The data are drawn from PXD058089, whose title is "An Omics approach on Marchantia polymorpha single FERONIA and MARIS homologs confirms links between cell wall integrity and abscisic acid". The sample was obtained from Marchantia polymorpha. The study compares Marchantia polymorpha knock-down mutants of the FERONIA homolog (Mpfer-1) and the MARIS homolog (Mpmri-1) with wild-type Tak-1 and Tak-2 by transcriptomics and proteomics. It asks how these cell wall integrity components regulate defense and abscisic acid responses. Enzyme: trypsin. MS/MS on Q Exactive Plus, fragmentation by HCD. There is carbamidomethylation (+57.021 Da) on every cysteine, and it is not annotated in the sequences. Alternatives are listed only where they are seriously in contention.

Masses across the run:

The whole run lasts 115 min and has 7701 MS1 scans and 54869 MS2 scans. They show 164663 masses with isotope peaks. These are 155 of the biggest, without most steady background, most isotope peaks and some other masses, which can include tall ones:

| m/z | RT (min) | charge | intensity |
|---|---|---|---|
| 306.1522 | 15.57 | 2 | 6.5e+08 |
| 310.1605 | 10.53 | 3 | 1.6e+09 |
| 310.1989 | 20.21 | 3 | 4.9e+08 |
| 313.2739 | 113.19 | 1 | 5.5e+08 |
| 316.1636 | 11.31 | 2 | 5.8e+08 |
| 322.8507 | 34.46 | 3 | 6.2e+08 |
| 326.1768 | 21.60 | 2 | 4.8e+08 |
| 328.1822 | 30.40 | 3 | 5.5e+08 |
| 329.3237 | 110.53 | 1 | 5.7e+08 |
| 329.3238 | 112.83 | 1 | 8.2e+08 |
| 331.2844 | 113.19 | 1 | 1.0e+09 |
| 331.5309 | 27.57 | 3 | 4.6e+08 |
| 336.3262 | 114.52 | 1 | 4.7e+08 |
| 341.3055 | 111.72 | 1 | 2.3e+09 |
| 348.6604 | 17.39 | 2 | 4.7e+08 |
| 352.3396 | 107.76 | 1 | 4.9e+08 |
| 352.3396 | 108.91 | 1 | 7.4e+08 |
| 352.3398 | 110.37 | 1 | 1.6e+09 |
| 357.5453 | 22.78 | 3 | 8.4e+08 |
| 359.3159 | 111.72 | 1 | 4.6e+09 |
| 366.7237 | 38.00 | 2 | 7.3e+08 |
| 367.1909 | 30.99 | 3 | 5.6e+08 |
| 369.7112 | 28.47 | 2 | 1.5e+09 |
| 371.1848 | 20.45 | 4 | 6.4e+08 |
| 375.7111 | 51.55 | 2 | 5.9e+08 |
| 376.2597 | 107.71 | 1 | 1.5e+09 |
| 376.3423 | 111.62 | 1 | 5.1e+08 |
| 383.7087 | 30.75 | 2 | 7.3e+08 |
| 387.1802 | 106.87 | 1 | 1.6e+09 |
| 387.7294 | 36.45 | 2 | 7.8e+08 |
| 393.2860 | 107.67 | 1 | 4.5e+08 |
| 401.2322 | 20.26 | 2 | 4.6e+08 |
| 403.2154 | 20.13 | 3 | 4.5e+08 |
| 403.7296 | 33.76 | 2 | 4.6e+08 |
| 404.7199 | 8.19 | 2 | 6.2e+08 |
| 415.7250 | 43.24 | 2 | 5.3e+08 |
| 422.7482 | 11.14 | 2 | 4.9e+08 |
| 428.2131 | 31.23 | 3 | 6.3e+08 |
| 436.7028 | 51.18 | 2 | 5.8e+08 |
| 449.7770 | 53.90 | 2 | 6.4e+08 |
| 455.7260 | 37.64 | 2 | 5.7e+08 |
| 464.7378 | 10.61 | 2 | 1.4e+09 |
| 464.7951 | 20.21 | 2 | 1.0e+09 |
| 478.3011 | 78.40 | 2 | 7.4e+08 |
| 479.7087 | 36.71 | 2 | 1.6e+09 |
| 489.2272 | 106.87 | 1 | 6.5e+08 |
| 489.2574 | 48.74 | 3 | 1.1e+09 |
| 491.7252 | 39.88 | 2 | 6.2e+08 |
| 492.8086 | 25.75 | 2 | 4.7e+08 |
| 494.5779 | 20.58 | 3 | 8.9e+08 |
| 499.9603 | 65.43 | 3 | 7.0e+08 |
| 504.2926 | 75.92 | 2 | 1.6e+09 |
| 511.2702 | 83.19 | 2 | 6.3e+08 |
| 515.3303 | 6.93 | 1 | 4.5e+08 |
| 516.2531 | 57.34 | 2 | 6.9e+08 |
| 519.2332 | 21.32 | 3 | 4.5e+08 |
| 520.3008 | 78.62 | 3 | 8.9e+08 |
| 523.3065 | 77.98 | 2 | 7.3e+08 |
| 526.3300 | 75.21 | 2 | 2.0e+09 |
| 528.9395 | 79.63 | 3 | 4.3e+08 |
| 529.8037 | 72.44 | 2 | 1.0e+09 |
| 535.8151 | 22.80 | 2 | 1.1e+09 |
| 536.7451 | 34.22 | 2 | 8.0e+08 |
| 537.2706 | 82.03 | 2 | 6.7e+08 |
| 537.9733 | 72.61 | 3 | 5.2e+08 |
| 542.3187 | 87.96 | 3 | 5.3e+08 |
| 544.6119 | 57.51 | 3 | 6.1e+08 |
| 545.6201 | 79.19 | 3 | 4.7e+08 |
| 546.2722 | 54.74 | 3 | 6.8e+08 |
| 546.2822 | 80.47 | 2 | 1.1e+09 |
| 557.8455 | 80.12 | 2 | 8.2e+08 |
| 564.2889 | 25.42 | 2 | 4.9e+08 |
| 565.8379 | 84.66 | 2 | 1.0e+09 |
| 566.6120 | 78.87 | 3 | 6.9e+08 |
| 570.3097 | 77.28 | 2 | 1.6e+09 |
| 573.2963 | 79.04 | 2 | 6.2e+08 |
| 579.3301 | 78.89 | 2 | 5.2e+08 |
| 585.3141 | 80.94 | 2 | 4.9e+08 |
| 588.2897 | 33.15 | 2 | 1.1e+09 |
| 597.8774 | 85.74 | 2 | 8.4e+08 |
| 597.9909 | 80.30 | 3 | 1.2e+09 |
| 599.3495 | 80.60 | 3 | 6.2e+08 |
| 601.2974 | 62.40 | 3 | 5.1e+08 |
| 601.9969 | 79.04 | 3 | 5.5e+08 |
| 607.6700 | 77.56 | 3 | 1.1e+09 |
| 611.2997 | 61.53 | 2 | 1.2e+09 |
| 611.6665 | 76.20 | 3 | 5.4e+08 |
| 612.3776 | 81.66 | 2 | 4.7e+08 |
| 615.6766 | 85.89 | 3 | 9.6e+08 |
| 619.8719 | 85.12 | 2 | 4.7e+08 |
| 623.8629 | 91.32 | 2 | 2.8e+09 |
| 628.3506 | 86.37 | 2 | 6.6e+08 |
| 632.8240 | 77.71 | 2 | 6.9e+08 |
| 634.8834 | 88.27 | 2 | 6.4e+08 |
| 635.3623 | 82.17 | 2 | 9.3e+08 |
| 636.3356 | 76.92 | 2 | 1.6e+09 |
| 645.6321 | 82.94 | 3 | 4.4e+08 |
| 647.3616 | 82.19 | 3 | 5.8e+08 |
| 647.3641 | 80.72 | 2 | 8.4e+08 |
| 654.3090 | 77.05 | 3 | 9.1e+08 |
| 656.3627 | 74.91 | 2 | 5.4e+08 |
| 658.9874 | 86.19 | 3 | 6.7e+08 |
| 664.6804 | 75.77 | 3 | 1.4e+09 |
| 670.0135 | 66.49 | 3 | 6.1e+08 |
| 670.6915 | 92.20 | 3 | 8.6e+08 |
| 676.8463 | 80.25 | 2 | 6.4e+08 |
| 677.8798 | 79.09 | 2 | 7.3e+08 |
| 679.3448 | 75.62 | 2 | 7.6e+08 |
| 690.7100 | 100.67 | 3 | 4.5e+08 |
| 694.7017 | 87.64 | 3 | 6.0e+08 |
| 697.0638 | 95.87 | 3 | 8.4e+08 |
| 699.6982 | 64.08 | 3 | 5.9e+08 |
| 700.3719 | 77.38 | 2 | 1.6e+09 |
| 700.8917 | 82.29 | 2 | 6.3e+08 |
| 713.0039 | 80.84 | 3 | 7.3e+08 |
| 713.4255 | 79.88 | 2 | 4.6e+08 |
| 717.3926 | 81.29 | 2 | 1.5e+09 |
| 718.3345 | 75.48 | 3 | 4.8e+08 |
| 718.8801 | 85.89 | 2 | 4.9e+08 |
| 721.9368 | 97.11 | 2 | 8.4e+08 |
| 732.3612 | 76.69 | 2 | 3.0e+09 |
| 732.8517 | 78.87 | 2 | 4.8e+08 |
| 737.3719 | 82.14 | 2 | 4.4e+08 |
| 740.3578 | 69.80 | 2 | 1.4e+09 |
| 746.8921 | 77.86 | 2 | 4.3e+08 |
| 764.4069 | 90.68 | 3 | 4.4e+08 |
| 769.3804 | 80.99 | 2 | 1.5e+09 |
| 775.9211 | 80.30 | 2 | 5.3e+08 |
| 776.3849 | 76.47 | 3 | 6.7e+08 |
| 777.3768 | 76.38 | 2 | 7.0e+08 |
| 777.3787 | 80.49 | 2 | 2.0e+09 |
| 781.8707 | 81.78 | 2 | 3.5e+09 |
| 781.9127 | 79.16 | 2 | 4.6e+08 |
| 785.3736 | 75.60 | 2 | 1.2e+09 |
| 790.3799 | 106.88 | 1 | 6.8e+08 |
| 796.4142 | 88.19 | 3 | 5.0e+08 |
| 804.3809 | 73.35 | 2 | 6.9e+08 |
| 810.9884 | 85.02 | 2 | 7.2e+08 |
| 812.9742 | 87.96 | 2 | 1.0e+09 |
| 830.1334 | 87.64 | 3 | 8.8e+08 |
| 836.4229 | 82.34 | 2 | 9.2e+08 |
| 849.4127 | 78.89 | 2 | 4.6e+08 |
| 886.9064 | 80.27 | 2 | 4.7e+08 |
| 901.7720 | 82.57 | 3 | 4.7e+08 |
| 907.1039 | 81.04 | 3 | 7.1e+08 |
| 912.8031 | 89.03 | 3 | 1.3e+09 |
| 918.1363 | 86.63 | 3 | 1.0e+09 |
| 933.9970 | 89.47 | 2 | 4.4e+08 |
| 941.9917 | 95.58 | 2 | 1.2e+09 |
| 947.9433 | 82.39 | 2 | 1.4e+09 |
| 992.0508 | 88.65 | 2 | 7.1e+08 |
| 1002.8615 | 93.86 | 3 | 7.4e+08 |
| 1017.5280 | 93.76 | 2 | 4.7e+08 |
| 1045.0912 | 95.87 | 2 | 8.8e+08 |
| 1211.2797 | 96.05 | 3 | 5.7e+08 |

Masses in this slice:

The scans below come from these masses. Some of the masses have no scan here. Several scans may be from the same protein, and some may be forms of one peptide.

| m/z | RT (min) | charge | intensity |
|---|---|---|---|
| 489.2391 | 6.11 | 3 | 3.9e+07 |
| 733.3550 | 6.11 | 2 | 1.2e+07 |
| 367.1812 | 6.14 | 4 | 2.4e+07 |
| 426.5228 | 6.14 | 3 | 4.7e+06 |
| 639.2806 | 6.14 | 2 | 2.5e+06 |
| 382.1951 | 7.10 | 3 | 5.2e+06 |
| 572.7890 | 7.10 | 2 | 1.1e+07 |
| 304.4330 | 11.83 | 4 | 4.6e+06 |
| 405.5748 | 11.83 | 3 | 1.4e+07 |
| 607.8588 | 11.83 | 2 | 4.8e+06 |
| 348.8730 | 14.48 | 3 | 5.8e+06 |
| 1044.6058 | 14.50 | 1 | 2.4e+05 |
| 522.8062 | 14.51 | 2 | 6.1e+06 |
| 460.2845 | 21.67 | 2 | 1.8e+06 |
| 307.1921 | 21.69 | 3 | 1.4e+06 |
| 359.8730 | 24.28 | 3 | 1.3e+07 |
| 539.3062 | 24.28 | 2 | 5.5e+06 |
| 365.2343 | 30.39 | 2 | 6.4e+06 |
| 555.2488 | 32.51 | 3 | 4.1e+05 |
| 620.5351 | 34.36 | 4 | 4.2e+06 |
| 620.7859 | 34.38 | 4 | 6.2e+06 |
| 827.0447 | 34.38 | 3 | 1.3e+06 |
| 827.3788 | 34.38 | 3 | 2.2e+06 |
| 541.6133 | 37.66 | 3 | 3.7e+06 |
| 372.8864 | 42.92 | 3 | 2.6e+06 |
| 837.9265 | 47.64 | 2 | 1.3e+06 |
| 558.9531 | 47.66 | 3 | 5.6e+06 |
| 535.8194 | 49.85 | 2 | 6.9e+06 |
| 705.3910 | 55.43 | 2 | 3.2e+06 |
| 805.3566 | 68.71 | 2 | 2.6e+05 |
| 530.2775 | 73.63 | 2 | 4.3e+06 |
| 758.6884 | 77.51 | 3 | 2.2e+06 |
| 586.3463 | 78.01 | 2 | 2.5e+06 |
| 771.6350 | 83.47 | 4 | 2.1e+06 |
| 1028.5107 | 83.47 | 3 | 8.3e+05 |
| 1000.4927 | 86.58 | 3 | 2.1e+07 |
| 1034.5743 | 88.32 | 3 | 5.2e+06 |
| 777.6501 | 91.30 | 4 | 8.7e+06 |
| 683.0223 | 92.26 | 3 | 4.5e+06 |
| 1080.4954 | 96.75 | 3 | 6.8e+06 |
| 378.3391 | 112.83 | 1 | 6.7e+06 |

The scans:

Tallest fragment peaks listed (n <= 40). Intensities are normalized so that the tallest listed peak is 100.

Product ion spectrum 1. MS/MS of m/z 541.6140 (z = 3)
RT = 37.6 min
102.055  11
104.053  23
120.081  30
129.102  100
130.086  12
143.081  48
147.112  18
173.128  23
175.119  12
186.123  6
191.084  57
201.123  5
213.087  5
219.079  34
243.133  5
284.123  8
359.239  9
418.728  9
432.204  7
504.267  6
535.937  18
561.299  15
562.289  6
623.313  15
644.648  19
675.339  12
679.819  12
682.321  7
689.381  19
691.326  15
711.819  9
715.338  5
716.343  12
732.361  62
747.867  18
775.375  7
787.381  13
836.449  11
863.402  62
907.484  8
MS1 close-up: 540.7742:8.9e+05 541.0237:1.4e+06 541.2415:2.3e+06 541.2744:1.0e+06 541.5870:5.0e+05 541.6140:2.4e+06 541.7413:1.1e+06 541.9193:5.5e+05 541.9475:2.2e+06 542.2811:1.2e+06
Annotated peaks:
129.102 → y1-18
120.081 → F immonium
689.381 → y6
147.112 → y1
535.937 → prec-17^3+
747.867 → y13^2+
691.326 → y12^2+
787.381 → b7
130.086 → y1-17
716.343 → b6
836.449 → y7
102.055 → E immonium
418.728 → y7^2+
907.484 → y8
682.321 → y12-18^2+
504.267 → y4
562.289 → y10^2+
Peptide call: KLEESEAFGKEVEK
Probability: 99%
Competing matches: none close

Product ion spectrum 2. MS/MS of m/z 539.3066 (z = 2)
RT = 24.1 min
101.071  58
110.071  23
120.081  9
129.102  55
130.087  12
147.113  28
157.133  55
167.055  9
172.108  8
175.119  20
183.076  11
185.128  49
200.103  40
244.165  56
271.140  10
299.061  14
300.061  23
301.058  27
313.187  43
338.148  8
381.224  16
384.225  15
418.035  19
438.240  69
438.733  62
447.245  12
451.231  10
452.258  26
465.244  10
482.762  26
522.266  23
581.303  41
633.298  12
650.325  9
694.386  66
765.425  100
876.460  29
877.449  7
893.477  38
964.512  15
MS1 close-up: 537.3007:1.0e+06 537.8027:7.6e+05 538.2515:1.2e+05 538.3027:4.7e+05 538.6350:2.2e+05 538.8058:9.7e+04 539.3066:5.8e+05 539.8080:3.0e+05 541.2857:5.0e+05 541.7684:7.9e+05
Annotated peaks:
765.425 → y7
438.240 → y8-18^2+
694.386 → y6
438.733 → y8-17^2+
101.071 → Q immonium
244.165 → y2
157.133 → a2
129.102 → y1-18
185.128 → b2
313.187 → b3
581.303 → y5
200.103 → AQ internal
893.477 → y8
876.460 → y8-17
147.113 → y1
452.258 → y4
482.762 → y9^2+
110.071 → H immonium
381.224 → y3
384.225 → b4
964.512 → y9
130.087 → y1-17
447.245 → y8^2+
271.140 → AQA internal
451.231 → LEAH internal
338.148 → EAH internal
172.108 → AQ-28 internal
Peptide call: LAQALEAHPK
Probability: 99%
Competing matches: none close

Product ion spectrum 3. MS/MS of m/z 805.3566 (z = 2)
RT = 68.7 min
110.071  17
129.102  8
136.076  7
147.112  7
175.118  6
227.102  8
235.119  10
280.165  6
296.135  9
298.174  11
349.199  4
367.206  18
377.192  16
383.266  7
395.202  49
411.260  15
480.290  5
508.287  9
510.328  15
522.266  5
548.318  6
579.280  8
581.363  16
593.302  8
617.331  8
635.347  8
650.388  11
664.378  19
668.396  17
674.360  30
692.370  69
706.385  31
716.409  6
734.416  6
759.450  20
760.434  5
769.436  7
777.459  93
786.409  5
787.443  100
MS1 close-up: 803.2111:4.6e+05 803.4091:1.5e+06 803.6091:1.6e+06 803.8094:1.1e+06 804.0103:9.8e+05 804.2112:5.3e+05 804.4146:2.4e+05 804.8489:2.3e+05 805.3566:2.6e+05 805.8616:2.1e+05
Annotated peaks: nothing assigned
Peptide call: no confident match

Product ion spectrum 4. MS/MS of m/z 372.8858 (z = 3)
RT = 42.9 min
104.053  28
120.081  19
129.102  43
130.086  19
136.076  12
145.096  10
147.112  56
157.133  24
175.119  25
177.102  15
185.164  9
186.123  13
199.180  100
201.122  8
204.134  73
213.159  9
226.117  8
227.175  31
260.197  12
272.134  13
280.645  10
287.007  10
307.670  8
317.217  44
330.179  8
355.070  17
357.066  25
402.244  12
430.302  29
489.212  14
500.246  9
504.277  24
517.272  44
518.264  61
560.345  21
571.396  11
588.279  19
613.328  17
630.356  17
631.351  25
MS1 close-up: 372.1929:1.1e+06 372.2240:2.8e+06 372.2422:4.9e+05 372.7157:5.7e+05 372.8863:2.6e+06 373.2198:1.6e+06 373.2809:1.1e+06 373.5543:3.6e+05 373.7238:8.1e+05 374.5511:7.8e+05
Annotated peaks:
204.134 → y2
147.112 → y1
317.217 → y3
129.102 → y1-18
430.302 → y4
104.053 → M immonium
130.086 → y1-17
588.279 → b5
489.212 → b4
186.123 → y2-18
Peptide call: MNKDVVILGK
Probability: 99%
Competing matches: none close

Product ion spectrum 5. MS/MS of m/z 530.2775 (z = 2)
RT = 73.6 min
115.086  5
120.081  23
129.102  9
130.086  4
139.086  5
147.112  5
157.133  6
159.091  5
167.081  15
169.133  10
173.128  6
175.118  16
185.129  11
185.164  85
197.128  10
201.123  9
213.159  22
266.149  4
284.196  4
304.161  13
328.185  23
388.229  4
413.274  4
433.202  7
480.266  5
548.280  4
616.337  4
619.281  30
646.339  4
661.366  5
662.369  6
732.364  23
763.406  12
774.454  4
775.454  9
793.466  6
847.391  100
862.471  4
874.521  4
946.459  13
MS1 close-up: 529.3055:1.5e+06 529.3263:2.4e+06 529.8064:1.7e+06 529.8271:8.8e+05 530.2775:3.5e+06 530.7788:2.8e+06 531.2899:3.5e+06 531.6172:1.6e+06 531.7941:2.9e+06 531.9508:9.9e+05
Annotated peaks:
847.391 → y6
185.164 → a2
619.281 → y4
328.185 → b3
732.364 → y5
213.159 → b2
175.118 → y1
304.161 → y2
946.459 → y7
433.202 → y3
159.091 → W immonium
Peptide call: LVDIWEER
Probability: 99%
Competing matches: none close

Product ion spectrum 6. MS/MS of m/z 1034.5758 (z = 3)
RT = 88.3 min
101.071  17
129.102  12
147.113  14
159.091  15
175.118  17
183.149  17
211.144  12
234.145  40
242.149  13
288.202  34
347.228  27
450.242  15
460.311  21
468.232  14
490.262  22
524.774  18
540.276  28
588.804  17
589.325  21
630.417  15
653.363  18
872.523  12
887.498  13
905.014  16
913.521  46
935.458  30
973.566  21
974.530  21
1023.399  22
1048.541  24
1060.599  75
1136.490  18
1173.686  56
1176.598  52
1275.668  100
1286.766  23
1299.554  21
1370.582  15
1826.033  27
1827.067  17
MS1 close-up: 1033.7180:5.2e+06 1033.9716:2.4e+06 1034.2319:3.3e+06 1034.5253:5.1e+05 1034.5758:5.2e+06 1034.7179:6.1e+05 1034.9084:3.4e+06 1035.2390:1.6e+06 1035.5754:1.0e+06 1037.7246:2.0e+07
Annotated peaks:
1275.668 → b11
1060.599 → y10
1173.686 → y11
1176.598 → b10
913.521 → y17^2+
234.145 → y2
935.458 → b8
540.276 → PISNQ internal
347.228 → y3
1826.033 → y17
1048.541 → b9
1286.766 → y12
460.311 → y4
973.566 → y9
524.774 → b9^2+
653.363 → PISNQL internal
183.149 → PI-28 internal
101.071 → Q immonium
588.804 → b10^2+
905.014 → y17-17^2+
450.242 → b4
630.417 → y6
147.113 → y1
468.232 → b8^2+
242.149 → b2
211.144 → PI internal
872.523 → y8
129.102 → y1-18
Peptide call: LQHAIEENLQVPISNQLLSTNQGLLLSK as its M+1 isotope
Probability: 99%
Competing matches: none close

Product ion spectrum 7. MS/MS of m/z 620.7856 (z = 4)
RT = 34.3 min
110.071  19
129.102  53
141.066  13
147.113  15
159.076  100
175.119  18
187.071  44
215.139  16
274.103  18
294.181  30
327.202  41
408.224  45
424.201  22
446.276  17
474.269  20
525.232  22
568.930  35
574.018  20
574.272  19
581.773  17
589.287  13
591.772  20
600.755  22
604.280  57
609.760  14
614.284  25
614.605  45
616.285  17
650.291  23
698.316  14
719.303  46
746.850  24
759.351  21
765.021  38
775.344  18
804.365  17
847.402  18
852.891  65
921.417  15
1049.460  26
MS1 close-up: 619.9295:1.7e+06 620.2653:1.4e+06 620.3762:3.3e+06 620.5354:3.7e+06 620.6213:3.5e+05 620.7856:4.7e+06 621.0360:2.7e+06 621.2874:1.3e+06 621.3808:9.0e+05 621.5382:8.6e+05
Annotated peaks:
159.076 → a2
852.891 → y16^2+
604.280 → y5
719.303 → y6
187.071 → b2
765.021 → y21^3+
568.930 → y16^3+
1049.460 → y9
746.850 → y14^2+
650.291 → b13-18^2+
600.755 → b12-18^2+
424.201 → y7^2+
525.232 → y9^2+
759.351 → b15^2+
574.018 → y21^4+
110.071 → H immonium
574.272 → y21^4+ isotope
274.103 → b3
775.344 → b7
847.402 → y7
175.119 → y1
804.365 → y15^2+
581.773 → y10^2+
921.417 → y17^2+
698.316 → y19^3+
609.760 → b12^2+
Peptide call: DASLNHHPDGSSVLSDKDNNNSR as its M+1 isotope
Probability: 99%
Competing matches: none close

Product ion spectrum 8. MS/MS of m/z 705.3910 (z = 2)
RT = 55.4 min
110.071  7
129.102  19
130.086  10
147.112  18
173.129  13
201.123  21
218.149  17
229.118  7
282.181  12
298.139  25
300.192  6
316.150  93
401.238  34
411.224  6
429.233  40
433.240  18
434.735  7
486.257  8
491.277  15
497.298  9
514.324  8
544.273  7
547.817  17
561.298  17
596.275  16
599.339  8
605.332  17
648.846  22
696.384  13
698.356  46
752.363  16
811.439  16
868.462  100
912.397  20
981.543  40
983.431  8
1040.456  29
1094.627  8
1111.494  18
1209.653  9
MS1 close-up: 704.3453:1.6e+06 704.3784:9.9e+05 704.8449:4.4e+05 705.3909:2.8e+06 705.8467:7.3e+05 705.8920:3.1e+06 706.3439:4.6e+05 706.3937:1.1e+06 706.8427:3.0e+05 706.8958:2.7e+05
Annotated peaks:
868.462 → y8
316.150 → b3
698.356 → y6
981.543 → y9
429.233 → b4
401.238 → a4
298.139 → b3-18
648.846 → y12^2+
201.123 → b2
129.102 → y1-18
433.240 → y4
147.112 → y1
547.817 → y10^2+
605.332 → y11^2+
561.298 → y5
218.149 → y2
811.439 → y7
491.277 → y9^2+
173.129 → a2
696.384 → prec-18^2+
130.086 → y1-17
1209.653 → y11
599.339 → b6
1094.627 → y10
434.735 → y8^2+
229.118 → DL internal
110.071 → H immonium
544.273 → y5-17
411.224 → b4-18
Peptide call: LSDLLGLHQSQAK
Probability: 99%
Competing matches: none close
Looks chimeric with: VSLAGACGVGGYGSR/2 at m/z 705.84, with b3 300.192, y6 596.275, y8 752.363, y9 912.397, y10 983.431, y11 1040.456, y12 1111.494

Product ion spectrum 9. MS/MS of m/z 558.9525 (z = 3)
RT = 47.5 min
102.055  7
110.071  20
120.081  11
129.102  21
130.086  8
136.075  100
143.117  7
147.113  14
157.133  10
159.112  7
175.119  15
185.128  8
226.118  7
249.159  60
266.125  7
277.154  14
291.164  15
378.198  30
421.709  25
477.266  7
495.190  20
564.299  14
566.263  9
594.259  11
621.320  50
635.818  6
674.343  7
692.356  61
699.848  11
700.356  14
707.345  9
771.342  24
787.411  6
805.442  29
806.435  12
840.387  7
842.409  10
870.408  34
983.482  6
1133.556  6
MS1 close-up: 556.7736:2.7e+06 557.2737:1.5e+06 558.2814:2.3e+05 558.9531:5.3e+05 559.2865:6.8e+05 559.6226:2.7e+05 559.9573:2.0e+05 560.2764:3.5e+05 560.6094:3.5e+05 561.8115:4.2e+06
Annotated peaks:
136.075 → Y immonium
692.356 → y8
249.159 → a2
621.320 → y7
870.408 → b8
378.198 → y4
805.442 → y9
771.342 → b7
129.102 → y1-18
110.071 → H immonium
291.164 → y3
277.154 → b2
147.113 → y1
700.356 → y15^2+ isotope
564.299 → y6
699.848 → y15^2+
842.409 → a8
157.133 → LA-28 internal
130.086 → y1-17
185.128 → LA internal
477.266 → y5
266.125 → AGH internal
674.343 → y8-18
635.818 → y13^2+
Peptide call: YLAGHNDVLAGSVSGSK
Probability: 99%
Competing matches: none close

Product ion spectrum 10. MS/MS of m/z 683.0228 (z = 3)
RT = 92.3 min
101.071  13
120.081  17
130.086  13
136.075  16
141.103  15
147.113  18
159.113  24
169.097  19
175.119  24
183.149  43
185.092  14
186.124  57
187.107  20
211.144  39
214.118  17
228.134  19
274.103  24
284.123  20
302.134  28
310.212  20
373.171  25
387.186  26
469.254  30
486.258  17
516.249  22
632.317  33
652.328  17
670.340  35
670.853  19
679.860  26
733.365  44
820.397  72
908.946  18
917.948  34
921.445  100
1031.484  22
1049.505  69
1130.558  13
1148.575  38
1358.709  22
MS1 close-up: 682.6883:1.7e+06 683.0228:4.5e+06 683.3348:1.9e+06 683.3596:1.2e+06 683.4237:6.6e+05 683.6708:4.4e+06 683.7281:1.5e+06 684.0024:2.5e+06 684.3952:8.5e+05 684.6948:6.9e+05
Annotated peaks:
921.445 → y7
820.397 → y6
1049.505 → y8
733.365 → y5
183.149 → PI-28 internal
211.144 → PI internal
1148.575 → y9
670.340 → b7-18
632.317 → y4
469.254 → y3
302.134 → b3
679.860 → y11^2+
387.186 → SDAL internal
373.171 → b4
274.103 → SDA internal
175.119 → y1
159.113 → a2
1358.709 → y11
1031.484 → y8-18
516.249 → y8-18^2+
284.123 → b3-18
187.107 → b2
310.212 → PIV internal
169.097 → b2-18
228.134 → VQ internal
670.853 → y11-18^2+
120.081 → F immonium
486.258 → b5
136.075 → Y immonium
101.071 → Q immonium
1130.558 → y9-18
Peptide call: VSDALTTPIVQTSTYFFR as its M+1 isotope
Probability: 99%
Competing matches: none close

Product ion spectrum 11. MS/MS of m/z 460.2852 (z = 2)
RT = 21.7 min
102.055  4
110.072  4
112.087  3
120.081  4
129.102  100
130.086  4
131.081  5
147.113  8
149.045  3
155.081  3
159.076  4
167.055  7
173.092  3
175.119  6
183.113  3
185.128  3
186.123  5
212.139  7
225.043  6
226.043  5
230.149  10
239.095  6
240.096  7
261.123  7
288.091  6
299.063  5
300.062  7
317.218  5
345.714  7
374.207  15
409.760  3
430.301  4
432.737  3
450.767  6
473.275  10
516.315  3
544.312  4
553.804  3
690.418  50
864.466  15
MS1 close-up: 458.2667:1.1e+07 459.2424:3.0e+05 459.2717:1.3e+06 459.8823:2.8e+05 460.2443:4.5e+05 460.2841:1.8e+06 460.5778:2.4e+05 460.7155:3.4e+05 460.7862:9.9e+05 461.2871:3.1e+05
Annotated peaks:
129.102 → y1-18
690.418 → y6
374.207 → PYL internal
230.149 → b2
473.275 → PYLV internal
147.113 → y1
345.714 → y6^2+
212.139 → b2-18
317.218 → y3
430.301 → y4
130.086 → y1-17
544.312 → PYLVA internal
409.760 → y7^2+
Peptide call: TKPYLVAK
Probability: 99%
Competing matches: none close

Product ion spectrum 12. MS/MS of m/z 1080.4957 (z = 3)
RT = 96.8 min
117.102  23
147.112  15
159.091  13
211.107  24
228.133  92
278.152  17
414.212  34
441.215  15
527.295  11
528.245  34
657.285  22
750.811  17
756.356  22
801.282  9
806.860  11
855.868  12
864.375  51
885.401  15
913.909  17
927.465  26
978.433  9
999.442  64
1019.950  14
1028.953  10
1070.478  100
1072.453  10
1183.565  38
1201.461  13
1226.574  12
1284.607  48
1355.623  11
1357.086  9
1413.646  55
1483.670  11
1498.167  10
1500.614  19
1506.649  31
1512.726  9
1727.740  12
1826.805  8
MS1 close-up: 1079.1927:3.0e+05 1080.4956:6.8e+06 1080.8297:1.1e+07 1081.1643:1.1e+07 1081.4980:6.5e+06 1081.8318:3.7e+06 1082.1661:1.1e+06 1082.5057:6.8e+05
Annotated peaks:
1070.478 → y9
228.133 → b2
999.442 → y8
1413.646 → y12
864.375 → b14^2+
1284.607 → y11
1183.565 → y10
528.245 → y4
414.212 → b3
927.465 → b7
211.107 → b2-17
657.285 → y5
756.356 → y6
278.152 → y2
913.909 → b15^2+
885.401 → y7
441.215 → y3
147.112 → y1
1019.950 → b17-18^2+
159.091 → W immonium
855.868 → b14-17^2+
1727.740 → b14
1226.574 → b10
1355.623 → b11
527.295 → b4
1483.670 → b12
806.860 → b13^2+
1028.953 → b17^2+
1498.167 → y25-17^2+
978.433 → b16^2+
1357.086 → y23^2+
1512.726 → y13
1826.805 → b15
Peptide call: VQWLEDRPSDEQEDVETLANEVESYMK
Probability: 99%
Competing matches: none close

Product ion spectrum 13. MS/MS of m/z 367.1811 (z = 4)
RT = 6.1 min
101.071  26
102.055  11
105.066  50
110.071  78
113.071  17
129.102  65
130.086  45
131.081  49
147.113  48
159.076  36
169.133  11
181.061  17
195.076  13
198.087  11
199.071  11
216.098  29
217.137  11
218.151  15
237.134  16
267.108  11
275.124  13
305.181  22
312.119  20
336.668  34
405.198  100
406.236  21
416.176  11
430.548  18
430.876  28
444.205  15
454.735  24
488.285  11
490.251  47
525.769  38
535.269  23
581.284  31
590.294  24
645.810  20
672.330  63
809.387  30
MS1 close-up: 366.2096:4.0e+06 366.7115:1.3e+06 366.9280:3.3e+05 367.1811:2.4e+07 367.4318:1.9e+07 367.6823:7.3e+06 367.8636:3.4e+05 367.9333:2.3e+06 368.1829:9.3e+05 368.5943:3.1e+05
Annotated peaks:
405.198 → y7^2+
110.071 → H immonium
129.102 → y1-18
672.330 → y6
131.081 → a2
147.113 → y1
490.251 → y9^2+
130.086 → y1-17
525.769 → y10^2+
159.076 → b2
336.668 → y6^2+
581.284 → y11-18^2+
809.387 → y7
216.098 → SQ internal
101.071 → Q immonium
454.735 → y8^2+
590.294 → y11^2+
535.269 → y5
305.181 → y3
645.810 → y12-17^2+
237.134 → VH internal
218.151 → y2
275.124 → HH internal
198.087 → SQ-18 internal
267.108 → HE internal
416.176 → b4
102.055 → E immonium
Peptide call: ASQEAAVHHETSAK
Probability: 99%
Competing matches: none close

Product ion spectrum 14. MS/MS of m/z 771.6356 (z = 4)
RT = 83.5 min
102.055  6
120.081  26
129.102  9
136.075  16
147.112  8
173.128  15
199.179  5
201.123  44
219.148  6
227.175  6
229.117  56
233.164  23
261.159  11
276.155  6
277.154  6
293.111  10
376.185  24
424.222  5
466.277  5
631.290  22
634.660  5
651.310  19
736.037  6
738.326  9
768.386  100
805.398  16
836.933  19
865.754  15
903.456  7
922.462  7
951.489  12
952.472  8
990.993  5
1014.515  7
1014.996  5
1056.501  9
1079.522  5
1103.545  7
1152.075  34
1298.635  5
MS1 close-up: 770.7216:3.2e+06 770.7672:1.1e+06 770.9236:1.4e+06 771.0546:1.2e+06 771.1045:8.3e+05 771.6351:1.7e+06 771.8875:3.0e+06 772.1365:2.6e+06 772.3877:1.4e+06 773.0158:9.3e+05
Annotated peaks:
768.386 → y20^3+
229.117 → b2
201.123 → a2
1152.075 → y20^2+
120.081 → F immonium
376.185 → b3
233.164 → FI-28 internal
631.290 → y5
136.075 → Y immonium
865.754 → y22^3+
261.159 → FI internal
293.111 → YE internal
129.102 → y1-18
952.472 → y24^3+
147.112 → y1
1103.545 → b9
903.456 → y23^3+
922.462 → y16^2+
102.055 → E immonium
276.155 → y2
227.175 → LL internal
736.037 → y19^3+
277.154 → IY internal
199.179 → LL-28 internal
424.222 → FIY internal
990.993 → y17^2+
Peptide call: VEFIYEPPQHGSEESLLLLRDPEEEK
Probability: 90%
Competing matches: none close

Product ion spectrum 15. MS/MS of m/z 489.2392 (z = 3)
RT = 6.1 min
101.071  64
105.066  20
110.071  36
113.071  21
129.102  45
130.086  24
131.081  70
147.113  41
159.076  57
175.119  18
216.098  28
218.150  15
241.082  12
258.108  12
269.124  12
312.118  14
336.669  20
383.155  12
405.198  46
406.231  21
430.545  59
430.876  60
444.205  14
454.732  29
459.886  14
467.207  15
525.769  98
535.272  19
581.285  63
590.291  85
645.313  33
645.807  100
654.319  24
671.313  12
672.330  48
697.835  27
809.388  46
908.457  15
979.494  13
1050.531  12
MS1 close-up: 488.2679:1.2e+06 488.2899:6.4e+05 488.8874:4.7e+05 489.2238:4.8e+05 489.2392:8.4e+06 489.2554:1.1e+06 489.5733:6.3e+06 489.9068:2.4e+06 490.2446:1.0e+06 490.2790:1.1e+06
The same neutral mass as scan 13, at another charge and at about the same time. Recurring here: that scan's y5, y6, y6^2+, y7, y7^2+, y8^2+, y10^2+ and y11^2+.
Annotated peaks:
645.807 → y12-17^2+
525.769 → y10^2+
590.291 → y11^2+
131.081 → a2
101.071 → Q immonium
581.285 → y11-18^2+
159.076 → b2
672.330 → y6
405.198 → y7^2+
809.388 → y7
129.102 → y1-18
147.113 → y1
110.071 → H immonium
645.313 → y12-18^2+
454.732 → y8^2+
216.098 → SQ internal
697.835 → y13^2+
130.086 → y1-17
654.319 → y12^2+
406.231 → y4
336.669 → y6^2+
535.272 → y5
908.457 → y8
218.150 → y2
979.494 → y9
269.124 → b3-18
1050.531 → y10
258.108 → QE internal
Peptide call: ASQEAAVHHETSAK
Probability: 99%
Competing matches: none close

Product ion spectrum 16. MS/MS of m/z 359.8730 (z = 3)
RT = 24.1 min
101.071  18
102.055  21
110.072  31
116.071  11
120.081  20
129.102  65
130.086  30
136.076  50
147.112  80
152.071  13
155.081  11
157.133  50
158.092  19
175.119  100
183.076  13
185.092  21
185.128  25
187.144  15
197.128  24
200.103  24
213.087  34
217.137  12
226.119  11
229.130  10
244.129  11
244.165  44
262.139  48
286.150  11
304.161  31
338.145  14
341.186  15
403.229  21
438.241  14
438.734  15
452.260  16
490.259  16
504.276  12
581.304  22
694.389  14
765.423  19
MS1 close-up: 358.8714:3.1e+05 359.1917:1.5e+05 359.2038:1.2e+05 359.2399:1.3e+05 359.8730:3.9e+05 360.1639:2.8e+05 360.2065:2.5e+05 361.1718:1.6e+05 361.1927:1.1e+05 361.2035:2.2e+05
Same neutral mass as scan 2, at another charge and at about the same time. Shared peaks include that scan's b2, y1, y2, y4, y5, y6 and y7.
Annotated peaks:
147.112 → y1
129.102 → y1-18
157.133 → a2
244.165 → y2
110.072 → H immonium
130.086 → y1-17
185.128 → b2
581.304 → y5
102.055 → E immonium
765.423 → y7
101.071 → Q immonium
452.260 → y4
438.734 → y8-17^2+
438.241 → y8-18^2+
694.389 → y6
338.145 → EAH internal
Peptide call: LAQALEAHPK
Probability: 99%
Competing matches: none close

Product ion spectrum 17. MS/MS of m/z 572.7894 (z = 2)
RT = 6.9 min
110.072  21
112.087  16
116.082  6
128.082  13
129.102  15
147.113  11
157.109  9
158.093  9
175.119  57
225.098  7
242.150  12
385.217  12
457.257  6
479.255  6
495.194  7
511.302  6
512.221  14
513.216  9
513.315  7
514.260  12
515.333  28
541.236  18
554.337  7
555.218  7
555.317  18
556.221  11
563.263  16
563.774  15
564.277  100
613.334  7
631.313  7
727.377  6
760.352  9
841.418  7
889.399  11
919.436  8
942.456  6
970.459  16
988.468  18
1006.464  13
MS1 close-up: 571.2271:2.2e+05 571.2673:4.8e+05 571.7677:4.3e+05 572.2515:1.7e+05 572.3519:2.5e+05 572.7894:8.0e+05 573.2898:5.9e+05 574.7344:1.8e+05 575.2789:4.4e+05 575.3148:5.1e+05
Annotated peaks:
564.277 → prec-17^2+
175.119 → y1
988.468 → y8
970.459 → b8
112.087 → R-17 immonium
563.774 → prec-18^2+
385.217 → b3
514.260 → b4
889.399 → y7
760.352 → y6
157.109 → y1-18
158.093 → y1-17
841.418 → b7
631.313 → y5
613.334 → b5
942.456 → a8
727.377 → b6
Peptide call: RVEEVNNER
Probability: 99%
Competing matches: none close

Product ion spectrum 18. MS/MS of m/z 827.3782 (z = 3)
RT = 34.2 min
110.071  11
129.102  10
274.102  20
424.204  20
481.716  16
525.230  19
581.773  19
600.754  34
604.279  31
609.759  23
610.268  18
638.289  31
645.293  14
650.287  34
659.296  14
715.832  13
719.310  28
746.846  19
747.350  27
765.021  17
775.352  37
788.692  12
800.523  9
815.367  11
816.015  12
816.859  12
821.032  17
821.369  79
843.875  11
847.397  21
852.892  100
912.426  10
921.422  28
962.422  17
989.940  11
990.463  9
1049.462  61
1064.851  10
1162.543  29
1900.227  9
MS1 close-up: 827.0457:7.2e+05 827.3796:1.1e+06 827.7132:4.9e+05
Annotated peaks:
852.892 → y16^2+
821.369 → prec-17^3+
1049.462 → y9
775.352 → b7
600.754 → b12-18^2+
650.287 → b13-18^2+
604.279 → y5
638.289 → b6
1162.543 → y10
719.310 → y6
921.422 → y17^2+
747.350 → a7
609.759 → b12^2+
847.397 → y7
424.204 → y7^2+
274.102 → b3
746.846 → y14^2+
581.773 → y10^2+
525.230 → y9^2+
962.422 → y8
821.032 → prec-18^3+
765.021 → y21^3+
481.716 → y8^2+
659.296 → b13^2+
715.832 → b14^2+
816.859 → b16^2+
989.940 → y18^2+
110.071 → H immonium
843.875 → y16-18^2+
912.426 → y17-18^2+
Peptide call: DASLNHHPDGSSVLSDKDNNNSR as its M+1 isotope
Probability: 99%
Competing matches: none close

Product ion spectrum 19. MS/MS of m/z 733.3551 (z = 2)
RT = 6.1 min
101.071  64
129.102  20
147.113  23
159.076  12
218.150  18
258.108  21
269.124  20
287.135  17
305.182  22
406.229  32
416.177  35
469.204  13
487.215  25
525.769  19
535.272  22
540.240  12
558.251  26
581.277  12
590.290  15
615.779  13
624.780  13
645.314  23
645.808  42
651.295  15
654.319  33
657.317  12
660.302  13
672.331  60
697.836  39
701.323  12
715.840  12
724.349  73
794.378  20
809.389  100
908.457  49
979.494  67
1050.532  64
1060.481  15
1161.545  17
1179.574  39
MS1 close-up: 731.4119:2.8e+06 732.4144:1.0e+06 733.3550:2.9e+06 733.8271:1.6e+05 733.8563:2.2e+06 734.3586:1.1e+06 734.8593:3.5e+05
Same neutral mass as scan 15, in a different charge state and at about the same time. Recurring here: scan 15's y7, y8, y9, y10, y10^2+, y11^2+, y12^2+ and y13^2+.
Annotated peaks:
809.389 → y7
724.349 → prec-18^2+
979.494 → y9
101.071 → Q immonium
1050.532 → y10
672.331 → y6
908.457 → y8
645.808 → y12-17^2+
1179.574 → y11
697.836 → y13^2+
416.177 → b4
654.319 → y12^2+
406.229 → y4
558.251 → b6
487.215 → b5
147.113 → y1
645.314 → y12-18^2+
305.182 → y3
535.272 → y5
258.108 → QE internal
269.124 → b3-18
129.102 → y1-18
794.378 → b8
525.769 → y10^2+
218.150 → y2
287.135 → b3
1060.481 → b10
651.295 → b13-18^2+
590.290 → y11^2+
624.780 → b12^2+
660.302 → b13^2+
615.779 → b12-18^2+
469.204 → b5-18
657.317 → b7
159.076 → b2
540.240 → b6-18
Peptide call: ASQEAAVHHETSAK
Probability: 99%
Competing matches: none close

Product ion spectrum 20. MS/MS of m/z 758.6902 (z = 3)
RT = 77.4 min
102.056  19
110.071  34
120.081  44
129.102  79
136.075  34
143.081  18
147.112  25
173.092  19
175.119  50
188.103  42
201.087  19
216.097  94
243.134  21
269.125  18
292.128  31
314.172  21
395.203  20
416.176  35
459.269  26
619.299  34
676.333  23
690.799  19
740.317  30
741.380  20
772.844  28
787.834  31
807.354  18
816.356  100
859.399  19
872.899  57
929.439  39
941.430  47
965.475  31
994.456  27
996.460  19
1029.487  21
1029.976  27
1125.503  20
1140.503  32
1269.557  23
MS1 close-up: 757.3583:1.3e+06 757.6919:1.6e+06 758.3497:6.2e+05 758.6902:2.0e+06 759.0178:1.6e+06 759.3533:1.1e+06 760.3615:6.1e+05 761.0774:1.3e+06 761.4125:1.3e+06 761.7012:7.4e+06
Annotated peaks:
816.356 → y14^2+
216.097 → b2
872.899 → y15^2+
175.119 → y1
120.081 → F immonium
188.103 → a2
929.439 → y16^2+
416.176 → b4
110.071 → H immonium
136.075 → Y immonium
1140.503 → y10
772.844 → y13^2+
1269.557 → y11
1029.487 → y18^2+
243.134 → EL internal
314.172 → AEL internal
395.203 → y3
859.399 → y7
201.087 → AE internal
102.056 → E immonium
996.460 → y8
690.799 → y12-17^2+
173.092 → TA internal
269.125 → b3-18
807.354 → y14-18^2+
Peptide call: NTAELISFQEGSHTSFEYGR as its M+1 isotope
Probability: 99%
Competing matches: none close

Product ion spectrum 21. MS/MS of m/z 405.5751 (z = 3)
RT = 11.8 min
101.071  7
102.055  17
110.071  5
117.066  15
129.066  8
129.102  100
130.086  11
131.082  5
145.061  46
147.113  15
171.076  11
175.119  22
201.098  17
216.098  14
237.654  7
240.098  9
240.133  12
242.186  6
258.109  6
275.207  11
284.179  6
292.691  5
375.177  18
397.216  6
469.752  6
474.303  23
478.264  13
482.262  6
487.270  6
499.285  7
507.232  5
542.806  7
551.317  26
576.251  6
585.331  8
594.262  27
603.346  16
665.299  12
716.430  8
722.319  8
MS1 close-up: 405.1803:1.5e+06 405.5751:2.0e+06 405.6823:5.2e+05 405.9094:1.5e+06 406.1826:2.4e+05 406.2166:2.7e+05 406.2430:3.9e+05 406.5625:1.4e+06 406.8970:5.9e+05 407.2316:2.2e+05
Annotated peaks:
129.102 → y1-18
551.317 → y9^2+
474.303 → y4
102.055 → E immonium
603.346 → y5
147.113 → y1
478.264 → y8-18^2+
275.207 → y2
130.086 → y1-17
716.430 → y6
585.331 → y5-18
237.654 → y4^2+
101.071 → Q immonium
542.806 → y9-17^2+
499.285 → b4
482.262 → b4-17
242.186 → b2
487.270 → y8^2+
Peptide call: LKEQLEAQKK
Probability: 99%
Competing matches: none close

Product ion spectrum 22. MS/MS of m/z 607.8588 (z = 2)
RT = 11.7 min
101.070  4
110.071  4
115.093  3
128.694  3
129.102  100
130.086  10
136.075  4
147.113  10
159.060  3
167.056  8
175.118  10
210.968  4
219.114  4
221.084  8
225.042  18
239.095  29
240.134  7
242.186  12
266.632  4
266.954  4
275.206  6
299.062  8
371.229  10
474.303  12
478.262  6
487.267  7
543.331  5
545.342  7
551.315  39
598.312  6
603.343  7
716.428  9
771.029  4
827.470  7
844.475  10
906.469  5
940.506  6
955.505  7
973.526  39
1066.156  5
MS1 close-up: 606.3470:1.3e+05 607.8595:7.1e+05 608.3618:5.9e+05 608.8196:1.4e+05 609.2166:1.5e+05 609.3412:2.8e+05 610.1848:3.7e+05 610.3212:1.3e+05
The same neutral mass as scan 21, at another charge and at about the same time. The peaks in common include scan 21's b2, y1, y2, y4, y5, y6, y8^2+ and y9^2+.
Annotated peaks:
129.102 → y1-18
973.526 → y8
551.315 → y9^2+
474.303 → y4
242.186 → b2
130.086 → y1-17
371.229 → b3
147.113 → y1
716.428 → y6
487.267 → y8^2+
603.343 → y5
940.506 → b8
478.262 → y8-18^2+
275.206 → y2
101.070 → Q immonium
Peptide call: LKEQLEAQKK
Probability: 99%
Competing matches: none close

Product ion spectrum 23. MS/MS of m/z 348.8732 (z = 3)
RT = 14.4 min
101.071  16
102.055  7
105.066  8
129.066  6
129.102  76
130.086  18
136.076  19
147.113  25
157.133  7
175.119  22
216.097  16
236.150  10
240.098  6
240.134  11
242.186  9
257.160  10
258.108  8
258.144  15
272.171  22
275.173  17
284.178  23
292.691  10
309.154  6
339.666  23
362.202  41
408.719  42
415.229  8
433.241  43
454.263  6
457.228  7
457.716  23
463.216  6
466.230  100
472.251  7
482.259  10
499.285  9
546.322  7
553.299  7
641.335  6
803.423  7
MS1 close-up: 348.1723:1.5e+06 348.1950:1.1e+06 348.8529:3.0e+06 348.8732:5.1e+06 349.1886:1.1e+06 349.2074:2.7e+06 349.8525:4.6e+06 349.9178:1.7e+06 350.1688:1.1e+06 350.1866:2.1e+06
Annotated peaks:
129.102 → y1-18
433.241 → y4
362.202 → y3
147.113 → y1
130.086 → y1-17
275.173 → y2
101.071 → Q immonium
258.144 → y2-17
257.160 → y2-18
482.259 → b4-17
499.285 → b4
242.186 → b2
415.229 → y4-18
102.055 → E immonium
546.322 → y5
803.423 → y7
Peptide call: LKEQLASQK
Probability: 99%
Competing matches: none close

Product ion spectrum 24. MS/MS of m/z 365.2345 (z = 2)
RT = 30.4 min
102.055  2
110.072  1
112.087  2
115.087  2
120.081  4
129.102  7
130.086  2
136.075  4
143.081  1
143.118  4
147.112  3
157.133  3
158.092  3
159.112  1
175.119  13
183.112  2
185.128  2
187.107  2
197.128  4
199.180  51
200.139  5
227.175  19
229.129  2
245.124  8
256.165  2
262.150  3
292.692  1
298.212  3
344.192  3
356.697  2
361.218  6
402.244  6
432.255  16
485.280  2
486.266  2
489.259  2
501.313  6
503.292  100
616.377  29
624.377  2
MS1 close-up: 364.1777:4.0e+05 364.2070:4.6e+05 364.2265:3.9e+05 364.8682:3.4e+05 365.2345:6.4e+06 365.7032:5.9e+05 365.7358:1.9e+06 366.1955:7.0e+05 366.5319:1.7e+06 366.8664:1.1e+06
Annotated peaks:
503.292 → y5
199.180 → a2
616.377 → y6
227.175 → b2
432.255 → y4
175.119 → y1
245.124 → y2-17
361.218 → y3
157.133 → LA-28 internal
262.150 → y2
158.092 → y1-17
344.192 → y3-17
298.212 → b3
185.128 → LA internal
112.087 → R-17 immonium
485.280 → y5-18
256.165 → LAA internal
115.087 → AA-28 internal
187.107 → VS internal
486.266 → y5-17
159.112 → VS-28 internal
143.081 → AA internal
Peptide call: ILAAVSR
Probability: 99%
Competing matches: none close

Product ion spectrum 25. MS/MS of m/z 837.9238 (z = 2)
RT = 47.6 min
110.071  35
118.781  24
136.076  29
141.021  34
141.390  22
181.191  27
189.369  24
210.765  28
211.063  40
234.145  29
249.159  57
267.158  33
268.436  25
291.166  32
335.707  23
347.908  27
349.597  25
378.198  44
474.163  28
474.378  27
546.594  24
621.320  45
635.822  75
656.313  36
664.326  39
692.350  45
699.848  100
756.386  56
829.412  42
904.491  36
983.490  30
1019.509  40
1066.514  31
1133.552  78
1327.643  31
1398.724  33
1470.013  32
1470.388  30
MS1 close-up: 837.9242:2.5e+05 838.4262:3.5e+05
The same neutral mass as scan 9, at another charge and at about the same time. Shared peaks include scan 9's y3, y4, y7, y8, y13^2+ and y15^2+.
Annotated peaks:
699.848 → y15^2+
635.822 → y13^2+
249.159 → a2
756.386 → y16^2+
692.350 → y8
621.320 → y7
378.198 → y4
829.412 → prec-17^2+
664.326 → y14^2+
656.313 → b6
110.071 → H immonium
291.166 → y3
1327.643 → y14
983.490 → b9
136.076 → Y immonium
234.145 → y2
Peptide call: YLAGHNDVLAGSVSGSK
Probability: 99%
Competing matches: none close

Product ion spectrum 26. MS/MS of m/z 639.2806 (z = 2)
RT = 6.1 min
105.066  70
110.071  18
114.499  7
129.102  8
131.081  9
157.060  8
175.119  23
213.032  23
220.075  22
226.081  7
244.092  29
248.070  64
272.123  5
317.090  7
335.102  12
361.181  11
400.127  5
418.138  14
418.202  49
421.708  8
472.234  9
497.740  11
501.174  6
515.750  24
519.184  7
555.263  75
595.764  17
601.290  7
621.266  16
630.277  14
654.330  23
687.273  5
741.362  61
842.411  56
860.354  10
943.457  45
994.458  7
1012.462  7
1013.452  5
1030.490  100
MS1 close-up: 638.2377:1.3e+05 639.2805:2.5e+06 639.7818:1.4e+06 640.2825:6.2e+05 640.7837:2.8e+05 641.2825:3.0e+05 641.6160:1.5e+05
Annotated peaks:
1030.490 → y10
555.263 → y5
248.070 → b2
741.362 → y7
842.411 → y8
418.202 → y4
943.457 → y9
244.092 → GGE internal
515.750 → y10^2+
654.330 → y6
175.119 → y1
220.075 → a2
110.071 → H immonium
595.764 → y11^2+
630.277 → prec-18^2+
418.138 → b4-18
335.102 → b3
361.181 → y3
860.354 → b8
472.234 → y9^2+
421.708 → y8^2+
519.184 → b5-18
317.090 → b3-18
226.081 → GGE-18 internal
Peptide call: SCSTTSVHGGER
Probability: 99%
Competing matches: none close

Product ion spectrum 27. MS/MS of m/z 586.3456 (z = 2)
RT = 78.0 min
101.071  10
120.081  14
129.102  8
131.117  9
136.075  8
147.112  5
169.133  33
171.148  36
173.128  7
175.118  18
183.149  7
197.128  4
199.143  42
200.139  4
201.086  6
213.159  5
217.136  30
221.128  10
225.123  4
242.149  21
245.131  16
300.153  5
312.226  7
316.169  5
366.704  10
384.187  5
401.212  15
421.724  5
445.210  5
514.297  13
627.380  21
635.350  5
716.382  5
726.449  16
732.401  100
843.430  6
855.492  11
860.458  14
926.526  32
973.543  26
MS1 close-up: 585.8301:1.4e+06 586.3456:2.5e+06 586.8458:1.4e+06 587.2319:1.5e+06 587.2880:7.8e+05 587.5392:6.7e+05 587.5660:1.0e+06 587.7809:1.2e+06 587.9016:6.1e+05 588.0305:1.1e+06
Annotated peaks:
732.401 → y6
199.143 → b2
171.148 → a2
973.543 → y8
242.149 → LQ internal
175.118 → y1
120.081 → F immonium
860.458 → y7
366.704 → y6^2+
101.071 → Q immonium
312.226 → b3
843.430 → y7-17
421.724 → y7-18^2+
635.350 → y5
213.159 → VL internal
Peptide call: VVLQPALFER
Probability: 99%
Competing matches: none close

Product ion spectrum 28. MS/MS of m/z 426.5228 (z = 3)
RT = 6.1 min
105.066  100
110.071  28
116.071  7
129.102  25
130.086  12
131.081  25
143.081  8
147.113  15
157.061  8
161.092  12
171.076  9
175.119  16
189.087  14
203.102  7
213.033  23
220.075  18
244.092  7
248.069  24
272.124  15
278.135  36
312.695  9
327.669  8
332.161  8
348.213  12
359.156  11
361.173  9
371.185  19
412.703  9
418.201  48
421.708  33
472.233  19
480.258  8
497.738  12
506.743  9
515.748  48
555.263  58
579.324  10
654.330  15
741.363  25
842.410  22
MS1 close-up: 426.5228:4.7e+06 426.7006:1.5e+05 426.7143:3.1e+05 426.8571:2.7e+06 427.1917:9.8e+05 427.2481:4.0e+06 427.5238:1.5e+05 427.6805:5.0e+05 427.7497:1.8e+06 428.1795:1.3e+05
Same neutral mass as scan 26, in a different charge state and at about the same time. Shared peaks include that scan's y4, y5, y6, y7, y8, y8^2+, y9^2+ and y10^2+.
Annotated peaks:
555.263 → y5
418.201 → y4
515.748 → y10^2+
278.135 → y5^2+
421.708 → y8^2+
110.071 → H immonium
741.363 → y7
248.069 → b2
842.410 → y8
472.233 → y9^2+
371.185 → y7^2+
220.075 → a2
175.119 → y1
654.330 → y6
189.087 → ST internal
161.092 → ST-28 internal
171.076 → ST-18 internal
506.743 → y10-18^2+
412.703 → y8-18^2+
327.669 → y6^2+
244.092 → GGE internal
203.102 → TT internal
Peptide call: SCSTTSVHGGER
Probability: 99%
Competing matches: none close

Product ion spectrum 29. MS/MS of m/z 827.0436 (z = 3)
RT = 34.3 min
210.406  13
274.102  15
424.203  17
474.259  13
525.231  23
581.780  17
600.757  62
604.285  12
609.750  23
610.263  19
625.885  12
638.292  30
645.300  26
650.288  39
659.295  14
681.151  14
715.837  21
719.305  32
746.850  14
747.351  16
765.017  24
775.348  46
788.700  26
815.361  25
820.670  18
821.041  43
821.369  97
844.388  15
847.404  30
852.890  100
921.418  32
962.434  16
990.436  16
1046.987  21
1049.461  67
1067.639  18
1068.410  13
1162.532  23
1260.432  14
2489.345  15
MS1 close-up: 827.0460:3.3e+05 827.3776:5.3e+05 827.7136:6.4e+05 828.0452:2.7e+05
Annotated peaks:
852.890 → y16^2+
821.369 → prec-17^3+
1049.461 → y9
600.757 → b12-18^2+
775.348 → b7
821.041 → prec-18^3+
650.288 → b13-18^2+
719.305 → y6
921.418 → y17^2+
847.404 → y7
638.292 → b6
788.700 → y22^3+
609.750 → b12^2+
525.231 → y9^2+
1162.532 → y10
715.837 → b14^2+
1046.987 → y19^2+
581.780 → y10^2+
424.203 → y7^2+
747.351 → a7
962.434 → y8
844.388 → y16-17^2+
274.102 → b3
746.850 → y14^2+
659.295 → b13^2+
604.285 → y5
Peptide call: DASLNHHPDGSSVLSDKDNNNSR
Probability: 99%
Competing matches: none close

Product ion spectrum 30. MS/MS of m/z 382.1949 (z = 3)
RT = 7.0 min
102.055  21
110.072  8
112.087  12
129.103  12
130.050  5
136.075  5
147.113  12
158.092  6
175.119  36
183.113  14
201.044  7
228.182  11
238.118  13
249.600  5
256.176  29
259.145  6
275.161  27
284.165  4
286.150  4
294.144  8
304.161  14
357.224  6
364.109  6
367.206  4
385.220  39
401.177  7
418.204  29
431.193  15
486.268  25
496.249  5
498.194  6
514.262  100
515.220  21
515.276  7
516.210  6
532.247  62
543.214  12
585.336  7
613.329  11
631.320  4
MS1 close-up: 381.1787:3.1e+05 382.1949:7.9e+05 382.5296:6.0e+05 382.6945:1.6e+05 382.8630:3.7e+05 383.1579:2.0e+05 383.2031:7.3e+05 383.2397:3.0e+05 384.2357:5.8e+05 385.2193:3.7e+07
The same neutral mass as scan 17, in a different charge state and at about the same time. Recurring here: that scan's b3, b4, b5, y1 and y5.
Annotated peaks:
514.262 → b4
532.247 → y4
385.220 → b3
175.119 → y1
256.176 → b2
418.204 → y3
486.268 → a4
515.220 → y4-17
102.055 → E immonium
304.161 → y2
112.087 → R-17 immonium
613.329 → b5
228.182 → a2
401.177 → y3-17
585.336 → a5
158.092 → y1-17
357.224 → a3
496.249 → b4-18
631.320 → y5
286.150 → y2-18
367.206 → b3-18
Peptide call: RVEEVNNER
Probability: 99%
Competing matches: none close

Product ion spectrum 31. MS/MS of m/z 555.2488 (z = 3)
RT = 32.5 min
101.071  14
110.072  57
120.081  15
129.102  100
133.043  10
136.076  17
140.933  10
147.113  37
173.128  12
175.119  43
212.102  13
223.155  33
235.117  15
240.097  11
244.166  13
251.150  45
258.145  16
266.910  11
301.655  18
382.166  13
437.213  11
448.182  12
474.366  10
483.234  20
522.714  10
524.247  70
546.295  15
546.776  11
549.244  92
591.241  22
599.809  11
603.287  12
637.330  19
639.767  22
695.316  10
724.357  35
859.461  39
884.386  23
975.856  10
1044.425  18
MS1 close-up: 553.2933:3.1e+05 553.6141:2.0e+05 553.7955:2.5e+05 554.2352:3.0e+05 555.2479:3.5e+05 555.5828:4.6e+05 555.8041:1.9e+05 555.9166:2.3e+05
Annotated peaks:
549.244 → prec-18^3+
524.247 → y4
110.072 → H immonium
175.119 → y1
724.357 → y6
884.386 → y7
591.241 → y9^2+
639.767 → y10^2+
637.330 → y5
301.655 → b5-18^2+
1044.425 → y8
258.145 → EK internal
235.117 → PH internal
120.081 → F immonium
101.071 → a1
382.166 → b6-17^2+
448.182 → CSLS internal
603.287 → b5-17
240.097 → b2-18
437.213 → y3
695.316 → y11-17^2+
522.714 → y8^2+
133.043 → C(cam) immonium
Peptide call: QEKPHCCSLSFDR
Probability: 99%
Competing matches: none close

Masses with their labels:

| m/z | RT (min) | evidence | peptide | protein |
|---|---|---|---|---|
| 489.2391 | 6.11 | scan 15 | ASQEAAVHHETSAK | Uncharacterized protein (A0A176VM78) |
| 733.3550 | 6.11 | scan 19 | ASQEAAVHHETSAK | Uncharacterized protein (A0A176VM78) |
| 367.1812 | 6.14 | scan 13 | ASQEAAVHHETSAK | Uncharacterized protein (A0A176VM78) |
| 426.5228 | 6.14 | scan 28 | SCSTTSVHGGER | plant cystathionine gamma-synthase (A0A176WJG3) |
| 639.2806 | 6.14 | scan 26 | SCSTTSVHGGER | plant cystathionine gamma-synthase (A0A176WJG3) |
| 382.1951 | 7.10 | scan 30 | RVEEVNNER | Uncharacterized protein (A0A176VM78) |
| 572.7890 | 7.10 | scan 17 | RVEEVNNER | Uncharacterized protein (A0A176VM78) |
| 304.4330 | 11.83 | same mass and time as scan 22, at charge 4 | LKEQLEAQKK | Uncharacterized protein (A0A176VM78) |
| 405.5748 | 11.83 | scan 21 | LKEQLEAQKK | Uncharacterized protein (A0A176VM78) |
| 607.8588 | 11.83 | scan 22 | LKEQLEAQKK | Uncharacterized protein (A0A176VM78) |
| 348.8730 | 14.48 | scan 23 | LKEQLASQK | Uncharacterized protein (A0A176VM78) |
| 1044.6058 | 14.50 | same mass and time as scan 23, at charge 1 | LKEQLASQK | Uncharacterized protein (A0A176VM78) |
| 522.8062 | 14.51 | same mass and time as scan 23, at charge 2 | LKEQLASQK | Uncharacterized protein (A0A176VM78) |
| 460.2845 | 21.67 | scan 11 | TKPYLVAK | Lon N-terminal domain-containing protein (A0A176VIN7) |
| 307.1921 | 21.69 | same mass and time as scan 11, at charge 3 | TKPYLVAK | Lon N-terminal domain-containing protein (A0A176VIN7) |
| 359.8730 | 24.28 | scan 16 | LAQALEAHPK | plant cystathionine gamma-synthase (A0A176WJG3) |
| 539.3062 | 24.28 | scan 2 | LAQALEAHPK | plant cystathionine gamma-synthase (A0A176WJG3) |
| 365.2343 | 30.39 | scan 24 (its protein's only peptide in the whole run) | ILAAVSR | Thioesterase domain-containing protein (A0AAF6B4A4) (rests on one peptide) |
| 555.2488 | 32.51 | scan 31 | QEKPHCCSLSFDR | MPN domain-containing protein (A0A176VLR1) |
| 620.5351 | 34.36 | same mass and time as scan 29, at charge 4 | DASLNHHPDGSSVLSDKDNNNSR | CID domain-containing protein (A0A176VVV9) |
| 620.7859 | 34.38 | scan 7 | DASLNHHPDGSSVLSDKDNNNSR as its M+1 isotope | CID domain-containing protein (A0A176VVV9) |
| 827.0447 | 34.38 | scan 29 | DASLNHHPDGSSVLSDKDNNNSR | CID domain-containing protein (A0A176VVV9) |
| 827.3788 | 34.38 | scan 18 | DASLNHHPDGSSVLSDKDNNNSR as its M+1 isotope | CID domain-containing protein (A0A176VVV9) |
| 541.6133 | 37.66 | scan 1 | KLEESEAFGKEVEK | Uncharacterized protein (A0A176VM78) |
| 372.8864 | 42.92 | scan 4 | MNKDVVILGK | MPN domain-containing protein (A0A176VLR1) |
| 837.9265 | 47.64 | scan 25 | YLAGHNDVLAGSVSGSK | plant cystathionine gamma-synthase (A0A176WJG3) |
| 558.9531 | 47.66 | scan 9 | YLAGHNDVLAGSVSGSK | plant cystathionine gamma-synthase (A0A176WJG3) |
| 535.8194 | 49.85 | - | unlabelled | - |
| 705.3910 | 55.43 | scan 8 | LSDLLGLHQSQAK | Uncharacterized protein (A0A176VM78) |
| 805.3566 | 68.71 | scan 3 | unlabelled | - |
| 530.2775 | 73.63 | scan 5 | LVDIWEER | CID domain-containing protein (A0A176VVV9) |
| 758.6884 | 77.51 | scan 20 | NTAELISFQEGSHTSFEYGR as its M+1 isotope | plant cystathionine gamma-synthase (A0A176WJG3) |
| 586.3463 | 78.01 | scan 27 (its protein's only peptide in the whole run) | VVLQPALFER | BTB domain-containing protein (A0AAF6ASR0) (rests on one peptide) |
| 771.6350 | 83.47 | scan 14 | VEFIYEPPQHGSEESLLLLRDPEEEK | MPN domain-containing protein (A0A176VLR1) |
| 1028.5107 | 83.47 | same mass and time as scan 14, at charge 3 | VEFIYEPPQHGSEESLLLLRDPEEEK | MPN domain-containing protein (A0A176VLR1) |
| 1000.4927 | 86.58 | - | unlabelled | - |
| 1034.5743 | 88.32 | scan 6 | LQHAIEENLQVPISNQLLSTNQGLLLSK as its M+1 isotope | MPN domain-containing protein (A0A176VLR1) |
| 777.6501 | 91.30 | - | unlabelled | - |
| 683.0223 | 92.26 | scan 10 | VSDALTTPIVQTSTYFFR as its M+1 isotope | plant cystathionine gamma-synthase (A0A176WJG3) |
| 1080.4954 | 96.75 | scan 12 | VQWLEDRPSDEQEDVETLANEVESYMK | Lon N-terminal domain-containing protein (A0A176VIN7) |
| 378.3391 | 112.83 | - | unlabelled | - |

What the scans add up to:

- Scans 1, 8, 13, 15, 17, 19, 21, 22, 23 and 30: 6 peptides of Uncharacterized protein (AXG93_3256s1110, A0A176VM78). These scans cover residues 871-884, 893-905, 980-993, 1061-1069, 1167-1176 and 1208-1216 of its 1312 residues.
- Scans 2, 9, 10, 16, 20, 25, 26 and 28: 5 peptides of plant cystathionine gamma-synthase (AXG93_3242s1040, A0A176WJG3). These scans cover residues 407-418, 424-461, 613-629 and 675-684 of its 796 residues.
- Scans 4, 6, 14 and 31: 4 peptides of MPN domain-containing protein (AXG93_1817s1060, A0A176VLR1). These scans cover residues 25-52, 121-133, 169-194 and 296-305 of its 409 residues.
- Scans 5, 7, 18 and 29: 2 peptides of CID domain-containing protein (AXG93_3545s1040, A0A176VVV9). These scans cover residues 135-142 and 330-352 of its 558 residues.
- Scans 11 and 12: 2 peptides of Lon N-terminal domain-containing protein (AXG93_4010s1100, A0A176VIN7). These scans cover residues 265-299 of its 385 residues.